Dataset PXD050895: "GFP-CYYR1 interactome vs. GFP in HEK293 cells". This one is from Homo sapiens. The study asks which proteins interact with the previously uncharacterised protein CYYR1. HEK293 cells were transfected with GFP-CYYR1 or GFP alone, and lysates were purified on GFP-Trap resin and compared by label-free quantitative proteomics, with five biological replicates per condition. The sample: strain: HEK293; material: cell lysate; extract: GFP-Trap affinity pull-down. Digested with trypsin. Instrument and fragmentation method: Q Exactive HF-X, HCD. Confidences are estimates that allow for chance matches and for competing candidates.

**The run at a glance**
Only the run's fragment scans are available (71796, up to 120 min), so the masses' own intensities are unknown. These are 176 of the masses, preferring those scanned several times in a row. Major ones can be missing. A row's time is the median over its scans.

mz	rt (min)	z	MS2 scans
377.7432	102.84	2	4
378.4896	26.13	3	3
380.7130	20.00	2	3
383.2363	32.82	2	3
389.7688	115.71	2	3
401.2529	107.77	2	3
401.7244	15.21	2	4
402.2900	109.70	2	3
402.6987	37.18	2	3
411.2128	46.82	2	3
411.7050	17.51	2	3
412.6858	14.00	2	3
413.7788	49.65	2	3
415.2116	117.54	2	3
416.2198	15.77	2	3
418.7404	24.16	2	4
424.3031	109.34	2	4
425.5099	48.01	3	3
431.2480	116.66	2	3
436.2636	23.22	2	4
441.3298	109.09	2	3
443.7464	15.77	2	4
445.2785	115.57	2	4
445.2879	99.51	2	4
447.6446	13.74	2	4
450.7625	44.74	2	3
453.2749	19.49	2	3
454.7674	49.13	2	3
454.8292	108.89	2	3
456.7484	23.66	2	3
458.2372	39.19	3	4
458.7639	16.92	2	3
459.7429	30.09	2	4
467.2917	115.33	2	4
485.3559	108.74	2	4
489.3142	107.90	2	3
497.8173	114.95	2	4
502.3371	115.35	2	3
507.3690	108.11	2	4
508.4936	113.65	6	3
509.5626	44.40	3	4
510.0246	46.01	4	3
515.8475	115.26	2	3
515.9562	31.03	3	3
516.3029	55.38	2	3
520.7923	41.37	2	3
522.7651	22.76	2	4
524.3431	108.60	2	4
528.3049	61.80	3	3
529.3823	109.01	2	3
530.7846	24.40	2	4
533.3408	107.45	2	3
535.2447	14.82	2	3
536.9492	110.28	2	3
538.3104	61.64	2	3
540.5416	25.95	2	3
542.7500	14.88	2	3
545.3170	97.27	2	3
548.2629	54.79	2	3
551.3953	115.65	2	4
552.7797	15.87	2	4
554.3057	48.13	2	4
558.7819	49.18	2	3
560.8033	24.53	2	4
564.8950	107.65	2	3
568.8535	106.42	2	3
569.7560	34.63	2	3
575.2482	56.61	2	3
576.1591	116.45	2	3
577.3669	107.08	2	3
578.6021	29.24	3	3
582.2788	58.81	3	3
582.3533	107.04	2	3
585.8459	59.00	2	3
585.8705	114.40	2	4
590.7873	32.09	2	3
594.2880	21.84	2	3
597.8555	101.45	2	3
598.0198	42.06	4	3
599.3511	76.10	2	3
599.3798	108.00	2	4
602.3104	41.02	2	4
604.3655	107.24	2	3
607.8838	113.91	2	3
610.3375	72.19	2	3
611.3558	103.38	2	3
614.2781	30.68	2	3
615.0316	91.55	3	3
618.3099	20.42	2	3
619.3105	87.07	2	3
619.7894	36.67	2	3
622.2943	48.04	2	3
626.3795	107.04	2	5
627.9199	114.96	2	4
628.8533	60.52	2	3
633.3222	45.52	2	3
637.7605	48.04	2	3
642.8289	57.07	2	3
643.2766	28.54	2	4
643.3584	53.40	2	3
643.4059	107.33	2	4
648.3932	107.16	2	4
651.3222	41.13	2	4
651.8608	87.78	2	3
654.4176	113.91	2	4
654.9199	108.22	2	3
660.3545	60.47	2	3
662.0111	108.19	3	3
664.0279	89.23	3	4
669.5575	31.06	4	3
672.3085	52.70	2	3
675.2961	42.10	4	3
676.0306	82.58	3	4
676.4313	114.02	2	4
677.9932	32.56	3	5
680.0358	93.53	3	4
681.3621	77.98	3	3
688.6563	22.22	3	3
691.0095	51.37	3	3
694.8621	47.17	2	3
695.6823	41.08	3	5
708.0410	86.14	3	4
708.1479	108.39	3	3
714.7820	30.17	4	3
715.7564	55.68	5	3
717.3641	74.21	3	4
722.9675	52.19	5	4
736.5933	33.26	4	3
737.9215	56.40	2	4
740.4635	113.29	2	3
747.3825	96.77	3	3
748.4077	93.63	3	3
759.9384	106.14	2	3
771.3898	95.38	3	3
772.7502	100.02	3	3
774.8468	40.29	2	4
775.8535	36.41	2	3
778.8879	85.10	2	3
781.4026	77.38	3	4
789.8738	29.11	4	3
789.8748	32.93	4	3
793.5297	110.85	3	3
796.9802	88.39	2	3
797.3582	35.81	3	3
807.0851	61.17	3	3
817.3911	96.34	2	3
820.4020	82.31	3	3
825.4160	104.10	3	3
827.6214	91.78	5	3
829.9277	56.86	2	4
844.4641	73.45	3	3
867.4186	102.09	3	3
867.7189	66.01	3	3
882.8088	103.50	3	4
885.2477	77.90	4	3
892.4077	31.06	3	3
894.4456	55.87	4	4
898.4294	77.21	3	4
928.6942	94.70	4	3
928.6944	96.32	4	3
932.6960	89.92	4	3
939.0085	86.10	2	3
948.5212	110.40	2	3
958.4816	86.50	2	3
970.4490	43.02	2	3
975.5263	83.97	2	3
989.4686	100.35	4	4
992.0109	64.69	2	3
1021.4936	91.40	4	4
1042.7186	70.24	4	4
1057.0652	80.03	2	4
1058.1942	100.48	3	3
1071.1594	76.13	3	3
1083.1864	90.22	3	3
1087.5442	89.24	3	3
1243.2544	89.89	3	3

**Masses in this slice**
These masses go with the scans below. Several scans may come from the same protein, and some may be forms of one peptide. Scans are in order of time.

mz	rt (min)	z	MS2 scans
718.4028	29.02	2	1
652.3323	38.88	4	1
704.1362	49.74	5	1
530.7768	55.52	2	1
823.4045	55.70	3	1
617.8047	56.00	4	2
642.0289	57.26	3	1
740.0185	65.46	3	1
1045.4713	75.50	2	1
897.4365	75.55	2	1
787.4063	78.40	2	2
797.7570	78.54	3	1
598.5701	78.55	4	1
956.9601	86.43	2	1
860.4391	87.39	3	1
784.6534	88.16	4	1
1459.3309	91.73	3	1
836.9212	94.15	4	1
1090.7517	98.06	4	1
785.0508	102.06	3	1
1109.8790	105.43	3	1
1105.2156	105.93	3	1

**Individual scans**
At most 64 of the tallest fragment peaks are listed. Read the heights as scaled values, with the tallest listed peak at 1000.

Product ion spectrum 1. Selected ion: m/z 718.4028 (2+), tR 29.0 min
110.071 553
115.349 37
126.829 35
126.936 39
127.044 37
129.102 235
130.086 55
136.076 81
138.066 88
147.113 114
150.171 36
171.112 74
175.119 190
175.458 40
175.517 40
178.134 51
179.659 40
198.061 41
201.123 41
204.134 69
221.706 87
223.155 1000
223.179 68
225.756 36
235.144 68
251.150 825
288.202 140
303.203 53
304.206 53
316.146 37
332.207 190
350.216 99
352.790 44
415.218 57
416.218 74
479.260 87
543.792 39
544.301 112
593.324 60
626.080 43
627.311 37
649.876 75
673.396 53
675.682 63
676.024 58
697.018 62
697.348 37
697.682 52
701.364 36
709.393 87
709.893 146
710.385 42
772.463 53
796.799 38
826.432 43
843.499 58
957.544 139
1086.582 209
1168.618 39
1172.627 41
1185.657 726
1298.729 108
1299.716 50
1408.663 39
Candidate: HIVENAVQKELR
Confidence: 99%
Protein: Importin-5 (IPO5, O00410)
Ion assignments:
ion	m/z
imm H	110.071
int(AV)	171.112
y1	175.119
a2	223.155
b2	251.150
y2	288.202
b3-H2O	332.207
b3	350.216
b4	479.260
y9^2	543.792
y10^2	593.324
y11^2	649.876
y5	673.396
precursor-H2O^2	709.393
precursor-NH3^2	709.893
y6	772.463
y7	843.499
y8	957.544
y9	1086.582
y10-NH3	1168.618
y10	1185.657
y11	1298.729

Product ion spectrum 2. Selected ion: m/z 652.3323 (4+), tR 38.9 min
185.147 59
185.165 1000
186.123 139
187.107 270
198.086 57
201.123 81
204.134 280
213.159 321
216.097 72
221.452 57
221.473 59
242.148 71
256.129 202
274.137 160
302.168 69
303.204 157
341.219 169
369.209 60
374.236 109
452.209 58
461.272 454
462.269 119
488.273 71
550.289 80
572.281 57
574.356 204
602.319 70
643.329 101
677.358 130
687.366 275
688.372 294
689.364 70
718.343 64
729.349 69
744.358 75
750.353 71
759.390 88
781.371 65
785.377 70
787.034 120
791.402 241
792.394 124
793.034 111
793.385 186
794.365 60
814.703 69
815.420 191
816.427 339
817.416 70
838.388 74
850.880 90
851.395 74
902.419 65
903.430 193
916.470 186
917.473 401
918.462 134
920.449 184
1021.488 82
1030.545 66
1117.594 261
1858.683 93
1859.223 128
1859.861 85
Candidate: VIQSADSKTKENVNATENCISAVGK
Confidence: 90%
Protein: Importin-5 (IPO5, O00410)
Ion assignments:
ion	m/z
a2	185.165
y2-H2O	186.123
y2-NH3	187.107
int(QS-H2O)	198.086
int(IS)	201.123
y2	204.134
b2	213.159
int(QS)	216.097
int(IQ)	242.148
y3	303.204
b3	341.219
y4	374.236
y9-NH3^2	452.209
y5	461.272
y6	574.356
y7	677.358
y8	791.402
y9-NH3	903.430
y9	920.449
y10	1021.488

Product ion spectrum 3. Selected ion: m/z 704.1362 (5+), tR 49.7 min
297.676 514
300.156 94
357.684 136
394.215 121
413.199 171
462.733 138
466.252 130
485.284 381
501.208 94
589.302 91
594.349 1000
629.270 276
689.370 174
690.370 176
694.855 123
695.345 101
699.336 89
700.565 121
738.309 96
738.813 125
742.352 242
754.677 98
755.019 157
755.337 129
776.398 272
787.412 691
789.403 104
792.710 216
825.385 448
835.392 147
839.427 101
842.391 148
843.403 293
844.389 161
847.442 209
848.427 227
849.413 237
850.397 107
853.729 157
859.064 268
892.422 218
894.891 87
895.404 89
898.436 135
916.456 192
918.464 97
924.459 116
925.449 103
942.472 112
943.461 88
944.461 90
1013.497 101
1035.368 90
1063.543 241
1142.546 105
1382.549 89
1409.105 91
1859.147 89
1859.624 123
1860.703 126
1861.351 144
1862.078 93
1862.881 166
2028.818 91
Candidate: AYHEQLTVAEITNACFEPANQM(+15.99)VKCDPRHGK
Confidence: 90%
Protein: Tubulin alpha-1C chain (TUBA1C, Q9BQE3)
Ion assignments:
ion	m/z
y5^2	297.676
int(VAE)	300.156
b7-H2O^2	413.199
b8-H2O^2	462.733
b4	501.208
y5	594.349
b5	629.270
b6	742.352
y20^3	754.677
b7-H2O	825.385
y22^3	835.392
b7	843.403
y23^3	859.064
b8-H2O	924.459
b8-NH3	925.449
b8	942.472
b9	1013.497
b10	1142.546

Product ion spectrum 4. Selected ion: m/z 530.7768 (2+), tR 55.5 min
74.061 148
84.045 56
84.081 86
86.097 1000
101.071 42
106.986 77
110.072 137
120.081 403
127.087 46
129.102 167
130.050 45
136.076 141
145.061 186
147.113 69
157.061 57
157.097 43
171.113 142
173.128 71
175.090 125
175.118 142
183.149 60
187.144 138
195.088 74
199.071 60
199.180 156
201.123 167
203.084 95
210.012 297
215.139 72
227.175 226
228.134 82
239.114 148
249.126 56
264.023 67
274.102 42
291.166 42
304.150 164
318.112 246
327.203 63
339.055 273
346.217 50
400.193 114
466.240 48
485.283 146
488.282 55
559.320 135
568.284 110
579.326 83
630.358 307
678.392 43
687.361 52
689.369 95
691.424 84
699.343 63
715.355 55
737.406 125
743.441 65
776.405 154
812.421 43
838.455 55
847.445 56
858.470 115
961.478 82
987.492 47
Candidate: VCDIAAELAR
Confidence: 99%
Protein: Importin-5 (IPO5, O00410)
Ion assignments:
ion	m/z
imm E-H2O	84.045
imm L/I	86.097
a2	175.090
y1	175.118
b2	203.084
b3	318.112
y4	488.282
y5	559.320
y6	630.358
y7	743.441
y8	858.470
y9	961.478

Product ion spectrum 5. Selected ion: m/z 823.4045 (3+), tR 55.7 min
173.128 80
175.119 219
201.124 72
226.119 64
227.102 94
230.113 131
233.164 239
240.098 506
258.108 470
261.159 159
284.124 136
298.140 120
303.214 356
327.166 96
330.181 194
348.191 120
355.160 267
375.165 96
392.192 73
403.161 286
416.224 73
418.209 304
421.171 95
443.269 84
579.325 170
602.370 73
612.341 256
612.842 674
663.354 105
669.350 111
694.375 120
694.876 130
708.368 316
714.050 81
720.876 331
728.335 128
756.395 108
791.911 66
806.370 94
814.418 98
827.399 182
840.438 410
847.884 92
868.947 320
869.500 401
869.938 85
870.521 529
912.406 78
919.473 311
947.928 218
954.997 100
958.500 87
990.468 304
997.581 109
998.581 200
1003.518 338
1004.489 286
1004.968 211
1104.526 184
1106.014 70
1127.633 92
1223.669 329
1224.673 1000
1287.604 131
Candidate: IFSIIAEGEMHEAIKHEDPCAK
Confidence: 90%
Protein: Importin-5 (IPO5, O00410)
Ion assignments:
ion	m/z
y2-NH3	201.124
a2	233.164
b2	261.159
b3-H2O	330.181
b3	348.191
y4	418.209
b4-H2O	443.269
y15^2	847.884
y16^2	912.406
y17^2	947.928
y20^2	1104.526
Another precursor seems to contribute: VSFQHEVYPAEPATGPAAPSQELEERPLSR (4+), giving y1 175.119, b6 728.335, b7 827.399, b8 990.468, b11 1287.604

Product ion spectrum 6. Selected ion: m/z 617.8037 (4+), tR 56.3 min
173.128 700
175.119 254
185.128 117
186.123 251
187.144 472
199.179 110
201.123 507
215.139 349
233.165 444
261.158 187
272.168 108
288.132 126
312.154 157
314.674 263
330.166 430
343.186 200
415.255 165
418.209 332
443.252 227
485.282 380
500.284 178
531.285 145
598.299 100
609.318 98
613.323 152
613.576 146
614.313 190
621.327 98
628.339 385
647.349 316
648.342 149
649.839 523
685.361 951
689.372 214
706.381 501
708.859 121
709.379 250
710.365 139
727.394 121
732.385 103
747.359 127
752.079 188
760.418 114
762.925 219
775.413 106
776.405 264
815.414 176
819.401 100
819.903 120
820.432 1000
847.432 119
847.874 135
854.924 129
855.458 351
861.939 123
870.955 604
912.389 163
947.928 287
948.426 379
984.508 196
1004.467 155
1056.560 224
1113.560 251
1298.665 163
The same neutral mass as scan 5, at another charge. Recurring here: that scan's b2, y4, y15^2, y16^2 and y17^2.
Candidate: IFSIIAEGEMHEAIKHEDPCAK
Confidence: 90%
Protein: Importin-5 (IPO5, O00410)
Ion assignments:
ion	m/z
y2-NH3	201.123
a2	233.165
b2	261.158
y4	418.209
y15^2	847.874
y16^2	912.389
y17^2	947.928
y17^2 iso1	948.426
y18^2	1004.467

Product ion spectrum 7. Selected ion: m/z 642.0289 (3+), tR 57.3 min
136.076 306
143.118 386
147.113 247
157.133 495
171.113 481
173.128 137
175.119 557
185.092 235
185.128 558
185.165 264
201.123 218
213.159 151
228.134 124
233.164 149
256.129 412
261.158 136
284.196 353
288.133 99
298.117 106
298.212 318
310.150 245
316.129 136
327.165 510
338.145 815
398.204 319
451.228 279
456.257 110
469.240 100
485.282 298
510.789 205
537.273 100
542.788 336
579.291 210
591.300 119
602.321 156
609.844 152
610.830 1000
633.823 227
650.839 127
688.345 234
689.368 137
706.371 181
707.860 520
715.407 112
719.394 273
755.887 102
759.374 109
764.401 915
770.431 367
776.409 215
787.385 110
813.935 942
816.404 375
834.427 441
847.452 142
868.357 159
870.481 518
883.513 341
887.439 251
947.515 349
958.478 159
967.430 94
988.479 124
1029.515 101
Candidate: ALIVLNNLSVNAENQRR
Confidence: 99%
Protein: Armadillo repeat-containing X-linked protein 3 (ARMCX3, Q9UH62)
Ion assignments:
ion	m/z
a2	157.133
y1	175.119
b2	185.128
b3	298.212
y9^2	537.273
y11^2	650.839
y12^2	707.860
y13-NH3^2	755.887
y13^2	764.401
y14^2	813.935
y15^2	870.481
y7	887.439

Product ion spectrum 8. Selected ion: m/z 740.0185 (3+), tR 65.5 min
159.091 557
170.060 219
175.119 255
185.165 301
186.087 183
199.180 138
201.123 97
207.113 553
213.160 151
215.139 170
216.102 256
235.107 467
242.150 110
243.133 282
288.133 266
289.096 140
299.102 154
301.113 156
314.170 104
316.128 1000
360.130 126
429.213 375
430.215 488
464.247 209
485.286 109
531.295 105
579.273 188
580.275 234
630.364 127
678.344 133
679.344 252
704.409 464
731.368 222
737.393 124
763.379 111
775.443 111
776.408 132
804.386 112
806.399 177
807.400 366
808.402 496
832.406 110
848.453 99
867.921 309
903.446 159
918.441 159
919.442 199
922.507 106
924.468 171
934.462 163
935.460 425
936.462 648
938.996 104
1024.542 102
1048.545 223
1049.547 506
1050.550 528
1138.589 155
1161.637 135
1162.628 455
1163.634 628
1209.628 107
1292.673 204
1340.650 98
Candidate: YAACNAVGQMATDFAPGFQKK
Confidence: 90%
Protein: Importin-5 (IPO5, O00410)
Ion assignments:
ion	m/z
a2	207.113
b2	235.107
b3-H2O	288.133
y6	704.409
y14^2	763.379
y7	775.443
y15-NH3^2	804.386
y8	922.507
y10	1138.589
y11	1209.628
y12	1340.650

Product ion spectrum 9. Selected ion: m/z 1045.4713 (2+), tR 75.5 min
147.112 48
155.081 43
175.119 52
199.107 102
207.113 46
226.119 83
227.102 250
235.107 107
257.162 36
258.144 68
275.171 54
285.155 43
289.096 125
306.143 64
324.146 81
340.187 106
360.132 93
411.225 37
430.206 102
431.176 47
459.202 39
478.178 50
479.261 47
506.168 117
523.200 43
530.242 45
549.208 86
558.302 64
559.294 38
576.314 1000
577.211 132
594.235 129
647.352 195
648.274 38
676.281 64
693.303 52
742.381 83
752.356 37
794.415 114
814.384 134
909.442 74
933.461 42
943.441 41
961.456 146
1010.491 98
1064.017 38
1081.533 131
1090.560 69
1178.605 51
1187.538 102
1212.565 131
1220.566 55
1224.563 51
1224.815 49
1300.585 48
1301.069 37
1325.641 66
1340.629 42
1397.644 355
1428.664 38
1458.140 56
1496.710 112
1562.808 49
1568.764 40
Compared with scan 8, the neutral mass is about 128.11 Da lighter. Recurring here: that scan's b2. Shifted by that mass: scan 8's y6 to 576.314 (y5 here), y7 to 647.352 (y6 here), y8 to 794.415 (y7 here), y10 to 1010.491 (y9 here), y11 to 1081.533 (y10 here).
Candidate: YAACNAVGQMATDFAPGFQK
Confidence: 90%
Protein: Importin-5 (IPO5, O00410)
Ion assignments:
ion	m/z
y1	147.112
int(PG)	155.081
a2	207.113
int(APG)	226.119
b2	235.107
y2-H2O	257.162
y2-NH3	258.144
y2	275.171
int(NAV)	285.155
int(ACN)	289.096
b3	306.143
int(AACN)	360.132
int(PGFQ)	430.206
y4	479.261
b5-NH3	506.168
b5	523.200
y5-NH3	559.294
y5	576.314
b6-NH3	577.211
b6	594.235
y6	647.352
b7-NH3	676.281
b7	693.303
y7	794.415
y8	909.442
y9	1010.491
y10	1081.533
y11	1212.565
y12	1340.629
y13	1397.644
y14	1496.710

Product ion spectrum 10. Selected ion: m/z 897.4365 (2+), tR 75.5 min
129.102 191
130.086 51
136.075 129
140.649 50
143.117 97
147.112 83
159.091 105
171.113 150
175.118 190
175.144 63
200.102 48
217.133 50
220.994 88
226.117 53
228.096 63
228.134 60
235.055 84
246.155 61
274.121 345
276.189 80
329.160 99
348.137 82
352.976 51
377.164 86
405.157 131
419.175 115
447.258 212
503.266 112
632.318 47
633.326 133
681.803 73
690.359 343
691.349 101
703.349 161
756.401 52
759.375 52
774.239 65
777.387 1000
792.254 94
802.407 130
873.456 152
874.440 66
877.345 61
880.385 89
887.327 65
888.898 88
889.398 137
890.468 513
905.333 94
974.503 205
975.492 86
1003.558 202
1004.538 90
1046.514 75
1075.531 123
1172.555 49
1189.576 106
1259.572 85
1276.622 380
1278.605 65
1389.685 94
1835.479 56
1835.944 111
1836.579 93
Candidate: AVCMLSNTTAVAEAWAR
Confidence: 99%
Protein: Tubulin alpha-1C chain (TUBA1C, Q9BQE3)
Ion assignments:
ion	m/z
a2	143.117
imm W	159.091
b2	171.113
y1	175.118
y2	246.155
b3	274.121
int(AWA)	329.160
int(CML)	348.137
a4	377.164
b4	405.157
y4	503.266
y5	632.318
y6	703.349
y7	802.407
y8	873.456
y9	974.503
y11-NH3	1172.555
y11	1189.576
y12	1276.622
y13	1389.685

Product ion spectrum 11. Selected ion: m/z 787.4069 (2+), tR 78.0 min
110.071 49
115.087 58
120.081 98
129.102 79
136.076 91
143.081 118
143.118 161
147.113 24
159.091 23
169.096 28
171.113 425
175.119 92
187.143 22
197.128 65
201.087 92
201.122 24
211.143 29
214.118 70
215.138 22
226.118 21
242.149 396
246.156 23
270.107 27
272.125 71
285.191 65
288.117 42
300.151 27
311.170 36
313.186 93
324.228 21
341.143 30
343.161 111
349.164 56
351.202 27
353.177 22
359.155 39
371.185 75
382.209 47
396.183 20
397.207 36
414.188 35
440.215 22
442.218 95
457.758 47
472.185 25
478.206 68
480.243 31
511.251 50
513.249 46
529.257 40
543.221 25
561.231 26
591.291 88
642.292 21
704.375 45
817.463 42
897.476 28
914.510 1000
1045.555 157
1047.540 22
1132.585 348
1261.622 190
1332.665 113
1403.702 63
Candidate: VAAAESMPLLLECAR
Confidence: 99%
Protein: Importin-5 (IPO5, O00410)
Ion assignments:
ion	m/z
int(AA-CO)	115.087
int(AA)	143.081
a2	143.118
b2	171.113
y1	175.119
int(AE)	201.087
int(PL)	211.143
int(AAA)	214.118
b3	242.149
y2	246.156
int(AES-H2O)	270.107
int(AAE)	272.125
a4	285.191
int(AES)	288.117
b4	313.186
int(PLL)	324.228
int(AAAE)	343.161
y3	349.164
int(AAES)	359.155
y8^2	457.758
y4	478.206
b6-H2O	511.251
b6	529.257
y5	591.291
b7-H2O	642.292
y6	704.375
y7	817.463
y8-NH3	897.476
y8	914.510
y9	1045.555
y10	1132.585
y11	1261.622
y12	1332.665
y13	1403.702

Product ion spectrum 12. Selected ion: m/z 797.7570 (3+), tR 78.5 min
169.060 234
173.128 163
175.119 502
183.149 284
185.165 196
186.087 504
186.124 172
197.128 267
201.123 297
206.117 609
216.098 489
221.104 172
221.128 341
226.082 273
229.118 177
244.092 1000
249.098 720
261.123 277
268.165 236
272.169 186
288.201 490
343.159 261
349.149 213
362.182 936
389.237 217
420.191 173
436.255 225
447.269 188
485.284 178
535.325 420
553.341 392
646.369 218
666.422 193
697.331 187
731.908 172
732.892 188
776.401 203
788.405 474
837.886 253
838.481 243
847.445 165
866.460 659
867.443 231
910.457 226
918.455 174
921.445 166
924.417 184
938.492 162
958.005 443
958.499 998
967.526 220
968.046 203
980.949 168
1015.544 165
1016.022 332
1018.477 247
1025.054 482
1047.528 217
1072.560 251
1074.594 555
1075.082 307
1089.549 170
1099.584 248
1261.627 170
Candidate: NEVDMQVLHLLGPKLEADLEK
Confidence: 90%
Protein: Glutamine--tRNA ligase (QARS1, P47897)
Ion assignments:
ion	m/z
a2	216.098
b2-H2O	226.082
b2	244.092
b3	343.159
y3	389.237
y13^2	731.908
y17^2	967.526
y18^2	1025.054
y19^2	1074.594
y10	1099.584

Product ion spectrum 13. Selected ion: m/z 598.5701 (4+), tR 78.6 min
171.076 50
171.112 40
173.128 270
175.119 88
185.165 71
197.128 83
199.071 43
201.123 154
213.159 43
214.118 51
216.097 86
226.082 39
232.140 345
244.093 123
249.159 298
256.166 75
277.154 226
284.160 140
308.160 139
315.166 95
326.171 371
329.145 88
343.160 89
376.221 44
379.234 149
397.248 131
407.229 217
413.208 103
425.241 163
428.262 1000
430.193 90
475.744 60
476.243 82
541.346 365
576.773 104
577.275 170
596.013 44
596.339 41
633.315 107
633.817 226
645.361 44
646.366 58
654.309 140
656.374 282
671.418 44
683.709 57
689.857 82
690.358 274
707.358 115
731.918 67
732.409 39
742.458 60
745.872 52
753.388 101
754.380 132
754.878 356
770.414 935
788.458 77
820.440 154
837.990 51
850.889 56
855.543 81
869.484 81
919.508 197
The same neutral mass as scan 12, in a different charge state and at about the same time. Recurring here: that scan's b2, b3 and y13^2.
Candidate: NEVDMQVLHLLGPKLEADLEK
Confidence: 90%
Protein: Glutamine--tRNA ligase (QARS1, P47897)
Ion assignments:
ion	m/z
a2	216.097
b2-H2O	226.082
b2	244.093
a3	315.166
b3	343.160
y17^3	645.361
y18^3	683.709
y13^2	731.918
y14^2	788.458
y15^2	837.990

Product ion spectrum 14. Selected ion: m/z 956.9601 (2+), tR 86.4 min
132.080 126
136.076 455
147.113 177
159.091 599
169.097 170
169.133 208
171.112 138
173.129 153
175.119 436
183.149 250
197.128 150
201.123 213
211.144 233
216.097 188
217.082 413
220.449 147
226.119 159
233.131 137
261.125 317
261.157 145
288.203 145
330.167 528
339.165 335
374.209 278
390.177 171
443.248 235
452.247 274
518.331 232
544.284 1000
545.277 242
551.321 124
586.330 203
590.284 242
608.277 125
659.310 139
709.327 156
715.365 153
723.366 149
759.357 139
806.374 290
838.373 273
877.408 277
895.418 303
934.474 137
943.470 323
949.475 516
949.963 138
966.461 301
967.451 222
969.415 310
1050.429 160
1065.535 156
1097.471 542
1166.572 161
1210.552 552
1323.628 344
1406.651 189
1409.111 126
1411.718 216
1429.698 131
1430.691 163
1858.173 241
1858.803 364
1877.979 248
Candidate: SELLM(+15.99)IIQMETQSSMR
Confidence: 99%
Protein: Importin-5 (IPO5, O00410)
Ion assignments:
ion	m/z
y1	175.119
b2	217.082
b3	330.167
int(LLM(+15.99))	374.209
b4	443.248
b5	590.284
y5	608.277
y6	709.327
y7	838.373
y8	969.415
y9	1097.471
y10	1210.552
y11	1323.628

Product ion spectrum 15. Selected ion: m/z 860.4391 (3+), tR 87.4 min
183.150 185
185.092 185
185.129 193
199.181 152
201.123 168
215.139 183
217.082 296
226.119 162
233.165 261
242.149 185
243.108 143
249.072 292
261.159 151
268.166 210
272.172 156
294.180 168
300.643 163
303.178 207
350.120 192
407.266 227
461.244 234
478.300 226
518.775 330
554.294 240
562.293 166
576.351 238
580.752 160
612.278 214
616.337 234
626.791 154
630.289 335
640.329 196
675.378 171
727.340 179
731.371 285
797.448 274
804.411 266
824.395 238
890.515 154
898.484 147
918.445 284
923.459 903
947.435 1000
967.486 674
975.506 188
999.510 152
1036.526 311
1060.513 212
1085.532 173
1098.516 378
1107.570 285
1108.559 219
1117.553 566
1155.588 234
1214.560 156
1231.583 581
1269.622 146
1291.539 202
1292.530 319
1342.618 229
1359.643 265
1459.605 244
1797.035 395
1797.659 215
Candidate: SPSWTAPPVIALQNGLSEDEALQR
Confidence: 98%
Protein: AN1-type zinc finger protein 2B (ZFAND2B, Q8WV99)
Ion assignments:
ion	m/z
b2	185.092
int(PPV)	294.180
y2	303.178
int(PPVI)	407.266
int(PPVIA)	478.300
b6-H2O	612.278
y5	616.337
b6	630.289
b7	727.340
y6	731.371
b8	824.395
b9	923.459
y8	947.435
y18^2	975.506
b10	1036.526
y9	1060.513
b11	1107.570
y10	1117.553
y11-NH3	1214.560
y11	1231.583
y12-NH3	1342.618
y12	1359.643

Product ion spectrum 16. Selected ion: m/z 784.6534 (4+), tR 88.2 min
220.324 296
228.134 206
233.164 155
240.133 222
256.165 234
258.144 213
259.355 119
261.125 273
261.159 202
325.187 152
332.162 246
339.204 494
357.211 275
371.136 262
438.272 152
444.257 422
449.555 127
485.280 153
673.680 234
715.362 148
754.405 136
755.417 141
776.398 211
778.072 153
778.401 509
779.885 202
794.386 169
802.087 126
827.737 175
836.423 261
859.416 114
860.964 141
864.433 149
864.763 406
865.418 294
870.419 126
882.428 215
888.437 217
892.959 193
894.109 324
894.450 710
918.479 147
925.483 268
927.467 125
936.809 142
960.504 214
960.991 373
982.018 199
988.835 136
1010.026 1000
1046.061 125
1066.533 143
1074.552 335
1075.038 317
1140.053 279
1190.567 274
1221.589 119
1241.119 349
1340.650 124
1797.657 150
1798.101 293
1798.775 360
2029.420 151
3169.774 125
Candidate: VGVTVAQTTMEPHLLEACVRDVLNDTAPR
Confidence: 90%
Protein: Glutamine--tRNA ligase (QARS1, P47897)
Ion assignments:
ion	m/z
int(GVT-H2O)	240.133
b3	256.165
int(GVT)	258.144
b4-H2O	339.204
b4	357.211
b5-H2O	438.272
y4	444.257
y18^3	673.680
y13^2	715.362
y14^2	779.885
y22^3	827.737
y15^2	836.423
y23^3	870.419
y16^2	892.959
y24^3	894.109
y24^3 iso1	894.450
y18^2	1010.026
y19^2	1074.552
y20^2	1140.053
y22^2	1241.119
y24^2	1340.650

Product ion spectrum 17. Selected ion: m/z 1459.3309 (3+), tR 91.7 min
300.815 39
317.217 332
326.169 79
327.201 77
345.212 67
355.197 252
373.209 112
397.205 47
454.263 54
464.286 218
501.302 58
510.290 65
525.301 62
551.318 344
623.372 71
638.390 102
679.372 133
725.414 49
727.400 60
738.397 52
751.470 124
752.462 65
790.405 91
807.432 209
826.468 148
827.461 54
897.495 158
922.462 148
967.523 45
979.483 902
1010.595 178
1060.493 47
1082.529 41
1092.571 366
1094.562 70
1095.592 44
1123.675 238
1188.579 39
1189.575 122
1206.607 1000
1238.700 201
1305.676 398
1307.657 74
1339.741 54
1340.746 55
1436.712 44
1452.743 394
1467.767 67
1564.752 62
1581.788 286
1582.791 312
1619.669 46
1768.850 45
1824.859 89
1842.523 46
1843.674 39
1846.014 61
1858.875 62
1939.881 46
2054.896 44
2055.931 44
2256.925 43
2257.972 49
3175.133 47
Candidate: TASIKPEVALLDTQDM(+15.99)ENM(+15.99)SDDDGWEFVNLGDQQSFGIK
Confidence: 99%
Protein: Importin-5 (IPO5, O00410)
Ion assignments:
ion	m/z
y3	317.217
int(PEV)	326.169
int(VNL)	327.201
a4	345.212
b4-H2O	355.197
b4	373.209
int(PEVA)	397.205
int(KPEV)	454.263
y4	464.286
b5	501.302
int(PEVAL)	510.290
y5	551.318
int(PEVALL)	623.372
y6	679.372
b7	727.400
y7-NH3	790.405
y7	807.432
b8	826.468
b9	897.495
y8	922.462
y9	979.483
b10	1010.595
b19^2	1060.493
y10	1092.571
b11	1123.675
y11-H2O	1188.579
y11-NH3	1189.575
y11	1206.607
b12	1238.700
y12	1305.676
b13	1339.741
b13 iso1	1340.746
y13	1452.743
y14-NH3	1564.752
y14	1581.788
y14 iso1	1582.791
y16	1824.859
b17	1858.875

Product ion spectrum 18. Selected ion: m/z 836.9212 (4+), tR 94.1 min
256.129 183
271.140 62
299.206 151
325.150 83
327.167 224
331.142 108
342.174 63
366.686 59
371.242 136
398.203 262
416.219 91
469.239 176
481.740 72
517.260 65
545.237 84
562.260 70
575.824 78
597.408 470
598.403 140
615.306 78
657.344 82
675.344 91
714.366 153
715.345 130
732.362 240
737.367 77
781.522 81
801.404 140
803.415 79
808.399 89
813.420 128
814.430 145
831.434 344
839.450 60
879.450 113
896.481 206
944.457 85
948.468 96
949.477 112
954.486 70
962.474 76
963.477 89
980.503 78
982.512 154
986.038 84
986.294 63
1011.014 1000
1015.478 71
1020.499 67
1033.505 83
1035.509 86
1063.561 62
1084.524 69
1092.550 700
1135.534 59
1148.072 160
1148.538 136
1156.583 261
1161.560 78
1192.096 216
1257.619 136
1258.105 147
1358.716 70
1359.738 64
Candidate: QAAAYGLGVMAQYGGDNYRPFCTEALPLLVR
Confidence: 99%
Protein: Importin-5 (IPO5, O00410)
Ion assignments:
ion	m/z
b3	271.140
y5^2	299.206
b4-NH3	325.150
int(MAQ)	331.142
b4	342.174
b6-NH3	545.237
b6	562.260
y5	597.408
b7-H2O	657.344
b7	675.344
b8-H2O	714.366
b8-NH3	715.345
b8	732.362
y7	781.522
b9-H2O	813.420
b9	831.434
y14^2	839.450
y15^2	896.481
b10-H2O	944.457
b10	962.474
b10 iso1	963.477
y17^2	982.512
y18^2	1011.014
b11	1033.505
y19^2	1092.550
y20-NH3^2	1148.072
y20^2	1156.583
b12	1161.560
y21^2	1192.096
y22^2	1257.619

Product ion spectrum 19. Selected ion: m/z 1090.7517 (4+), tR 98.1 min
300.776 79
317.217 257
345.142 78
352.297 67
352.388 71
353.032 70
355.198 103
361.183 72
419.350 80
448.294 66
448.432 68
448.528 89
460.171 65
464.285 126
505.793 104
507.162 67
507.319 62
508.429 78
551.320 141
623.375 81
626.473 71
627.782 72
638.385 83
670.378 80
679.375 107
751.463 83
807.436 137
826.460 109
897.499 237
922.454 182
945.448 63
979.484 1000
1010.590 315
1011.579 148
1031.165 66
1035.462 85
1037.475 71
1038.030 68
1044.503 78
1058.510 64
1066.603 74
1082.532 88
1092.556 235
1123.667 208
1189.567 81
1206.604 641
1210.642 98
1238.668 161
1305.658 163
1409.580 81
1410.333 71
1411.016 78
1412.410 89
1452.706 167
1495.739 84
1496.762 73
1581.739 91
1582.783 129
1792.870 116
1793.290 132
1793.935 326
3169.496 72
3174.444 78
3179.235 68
Candidate: TASIKPEVALLDTQDM(+15.99)ENMSDDDGWEFVNLGDQQSFGIK
Confidence: 50%
Close rivals: TASIKPEVALLDTQDMENM(+15.99)SDDDGWEFVNLGDQQSFGIK, probability 40%
Protein: Importin-5 (IPO5, O00410)
Ion assignments, assuming the first:
ion	m/z
y3	317.217
int(DTQ)	345.142
b4-H2O	355.198
int(FVN)	361.183
y4	464.285
b10^2	505.793
y5	551.320
int(PEVALL)	623.375
b13^2	670.378
y6	679.375
y7	807.436
b8	826.460
b9	897.499
y8	922.454
y9	979.484
b10	1010.590
y10	1092.556
b11	1123.667
y11-NH3	1189.567
y11	1206.604
y12	1305.658

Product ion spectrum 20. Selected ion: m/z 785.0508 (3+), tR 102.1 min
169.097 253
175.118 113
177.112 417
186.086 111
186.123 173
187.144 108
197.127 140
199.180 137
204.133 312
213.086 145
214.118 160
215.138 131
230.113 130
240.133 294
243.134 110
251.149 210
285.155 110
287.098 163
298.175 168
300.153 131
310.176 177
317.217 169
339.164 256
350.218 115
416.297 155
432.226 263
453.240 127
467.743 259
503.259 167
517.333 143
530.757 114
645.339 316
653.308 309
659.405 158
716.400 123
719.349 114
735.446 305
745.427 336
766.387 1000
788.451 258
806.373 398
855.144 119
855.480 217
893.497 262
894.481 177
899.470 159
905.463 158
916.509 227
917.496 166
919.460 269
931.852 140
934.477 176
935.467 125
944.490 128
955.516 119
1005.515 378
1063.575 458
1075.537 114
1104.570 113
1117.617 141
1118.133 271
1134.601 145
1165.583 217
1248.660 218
Candidate: NPYLQDFLSAEGVLSSDGVWR
Confidence: 90%
Protein: Protein misato homolog 1 (MSTO1, Q9BUK6)
Ion assignments:
ion	m/z
y1	175.118
y6	719.349
y7	806.373
y8	919.460
y10	1075.537
Another precursor seems to contribute: HLVMGDIPAAVNAFQEAASLLGK (3+), giving y2 204.133, b2 251.149, y3 317.217, b3 350.218, y5 517.333, b6 653.308, y7 659.405, b7 766.387, y8 788.451, y9 916.509, b9 934.477, b10 1005.515, y10 1063.575, y11 1134.601

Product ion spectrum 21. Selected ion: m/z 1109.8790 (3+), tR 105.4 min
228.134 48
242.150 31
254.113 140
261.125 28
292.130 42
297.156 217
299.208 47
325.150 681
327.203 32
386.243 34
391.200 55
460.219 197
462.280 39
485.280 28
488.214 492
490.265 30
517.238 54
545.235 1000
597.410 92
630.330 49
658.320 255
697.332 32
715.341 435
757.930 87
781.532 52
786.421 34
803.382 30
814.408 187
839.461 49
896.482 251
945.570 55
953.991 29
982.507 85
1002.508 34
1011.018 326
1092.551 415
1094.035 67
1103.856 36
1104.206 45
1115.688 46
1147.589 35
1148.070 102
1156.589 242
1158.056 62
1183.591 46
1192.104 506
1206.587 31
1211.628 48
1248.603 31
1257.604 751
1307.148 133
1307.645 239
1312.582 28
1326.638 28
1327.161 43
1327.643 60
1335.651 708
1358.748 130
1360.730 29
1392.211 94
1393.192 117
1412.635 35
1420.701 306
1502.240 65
Against scan 18, this peptide measures about 17.04 Da lighter. Shared peaks include scan 18's y14^2, y15^2, y17^2, y18^2, y19^2, y20^2, y21^2 and y22^2. Moved by the same mass: that scan's b9 to 814.408.
Candidate: (-17.03)-QAAAYGLGVMAQYGGDNYRPFCTEALPLLVR
Confidence: 99%
Protein: Importin-5 (IPO5, O00410)
Ion assignments:
ion	m/z
int(GLG)	228.134
b3	254.113
int(QY)	292.130
a4	297.156
y5^2	299.208
b4	325.150
int(GLGV)	327.203
int(YGLG)	391.200
a5	460.219
b5	488.214
a6	517.238
b6	545.235
y5	597.410
b7	658.320
b8-H2O	697.332
b8	715.341
y13^2	757.930
y7	781.532
b9	814.408
y14^2	839.461
y15^2	896.482
y16^2	953.991
y17^2	982.507
y18-NH3^2	1002.508
y18^2	1011.018
y19^2	1092.551
precursor-NH3^3	1104.206
y20-NH3^2	1148.070
y20^2	1156.589
y21-NH3^2	1183.591
y21^2	1192.104
y22-H2O^2	1248.603
y22^2	1257.604
y23^2	1307.148
y23^2 iso1	1307.645
y24-NH3^2	1327.161
y24^2	1335.651
y12	1358.748
y25^2	1392.211
y26^2	1420.701
y27^2	1502.240

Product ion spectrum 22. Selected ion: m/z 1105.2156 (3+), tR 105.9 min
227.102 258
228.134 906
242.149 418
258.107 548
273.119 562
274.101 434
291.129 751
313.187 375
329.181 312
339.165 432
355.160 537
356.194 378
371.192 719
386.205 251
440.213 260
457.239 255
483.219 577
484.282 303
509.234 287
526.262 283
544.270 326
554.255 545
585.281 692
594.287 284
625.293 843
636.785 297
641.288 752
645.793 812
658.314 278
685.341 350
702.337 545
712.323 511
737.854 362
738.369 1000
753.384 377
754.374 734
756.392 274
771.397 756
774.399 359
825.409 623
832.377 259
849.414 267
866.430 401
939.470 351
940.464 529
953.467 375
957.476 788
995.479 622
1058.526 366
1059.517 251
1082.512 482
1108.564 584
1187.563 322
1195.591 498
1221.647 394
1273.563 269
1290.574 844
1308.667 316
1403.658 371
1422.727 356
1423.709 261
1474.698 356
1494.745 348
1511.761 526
Candidate: QVQTSGGLWTECIAQLSPEQQAAIQELLNSA
Confidence: 99%
Protein: Importin-5 (IPO5, O00410)
Ion assignments:
ion	m/z
int(PE)	227.102
b2	228.134
int(QL)	242.149
int(EQ)	258.107
y3-H2O	273.119
y3-NH3	274.101
y3	291.129
int(IAQ)	313.187
int(VQT)	329.181
b3-NH3	339.165
int(PEQ)	355.160
b3	356.194
int(IQE)	371.192
y4-H2O	386.205
b4-NH3	440.213
b4	457.239
int(PEQQ)	483.219
b5-H2O	526.262
b5	544.270
int(PEQQA)	554.255
int(PEQQAA)	625.293
b7-NH3	641.288
b7	658.314
b8-H2O	753.384
b8-NH3	754.374
y7-H2O	756.392
b8	771.397
y7	774.399
b9-H2O	939.470
b9	957.476
b10	1058.526
b11	1187.563
b12	1290.574
b13	1403.658
b14	1474.698
y14-NH3	1494.745
y14	1511.761

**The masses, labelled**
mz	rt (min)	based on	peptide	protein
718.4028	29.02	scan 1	HIVENAVQKELR	IPO5
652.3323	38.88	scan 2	VIQSADSKTKENVNATENCISAVGK	IPO5
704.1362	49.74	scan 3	AYHEQLTVAEITNACFEPANQM(+15.99)VKCDPRHGK	TUBA1C
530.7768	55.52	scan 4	VCDIAAELAR	IPO5
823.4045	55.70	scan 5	IFSIIAEGEMHEAIKHEDPCAK	IPO5
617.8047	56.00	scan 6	IFSIIAEGEMHEAIKHEDPCAK	IPO5
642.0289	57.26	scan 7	ALIVLNNLSVNAENQRR	ARMCX3
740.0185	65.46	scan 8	YAACNAVGQMATDFAPGFQKK	IPO5
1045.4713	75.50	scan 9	YAACNAVGQMATDFAPGFQK	IPO5
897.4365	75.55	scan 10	AVCMLSNTTAVAEAWAR	TUBA1C
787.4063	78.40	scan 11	VAAAESMPLLLECAR	IPO5
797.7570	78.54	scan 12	NEVDMQVLHLLGPKLEADLEK	QARS1
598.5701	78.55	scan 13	NEVDMQVLHLLGPKLEADLEK	QARS1
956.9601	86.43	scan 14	SELLM(+15.99)IIQMETQSSMR	IPO5
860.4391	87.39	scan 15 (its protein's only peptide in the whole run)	SPSWTAPPVIALQNGLSEDEALQR	ZFAND2B (rests on one peptide)
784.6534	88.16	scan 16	VGVTVAQTTMEPHLLEACVRDVLNDTAPR	QARS1
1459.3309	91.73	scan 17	TASIKPEVALLDTQDM(+15.99)ENM(+15.99)SDDDGWEFVNLGDQQSFGIK	IPO5
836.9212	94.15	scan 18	QAAAYGLGVMAQYGGDNYRPFCTEALPLLVR	IPO5
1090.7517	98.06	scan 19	TASIKPEVALLDTQDM(+15.99)ENMSDDDGWEFVNLGDQQSFGIK (site uncertain)	IPO5
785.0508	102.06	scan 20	NPYLQDFLSAEGVLSSDGVWR	MSTO1
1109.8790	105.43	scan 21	(-17.03)-QAAAYGLGVMAQYGGDNYRPFCTEALPLLVR	IPO5
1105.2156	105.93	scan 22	QVQTSGGLWTECIAQLSPEQQAAIQELLNSA	IPO5

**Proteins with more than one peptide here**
- Scans 1, 2, 4, 5, 6, 8, 9, 11, 14, 17, 18, 19, 21 and 22: 11 peptides of Importin-5 (IPO5, O00410). These scans cover residues 91-106, 109-118, 417-437, 540-551, 633-671, 721-735, 923-978, 1038-1059 and 1067-1097 of its 1097 residues.
- Scans 3 and 10: 2 peptides of Tubulin alpha-1C chain (TUBA1C, Q9BQE3). These scans cover residues 281-311 and 374-390 of its 449 residues.
- Scans 12, 13 and 16: 2 peptides of Glutamine--tRNA ligase (QARS1, P47897). These scans cover residues 167-187 and 539-567 of its 775 residues.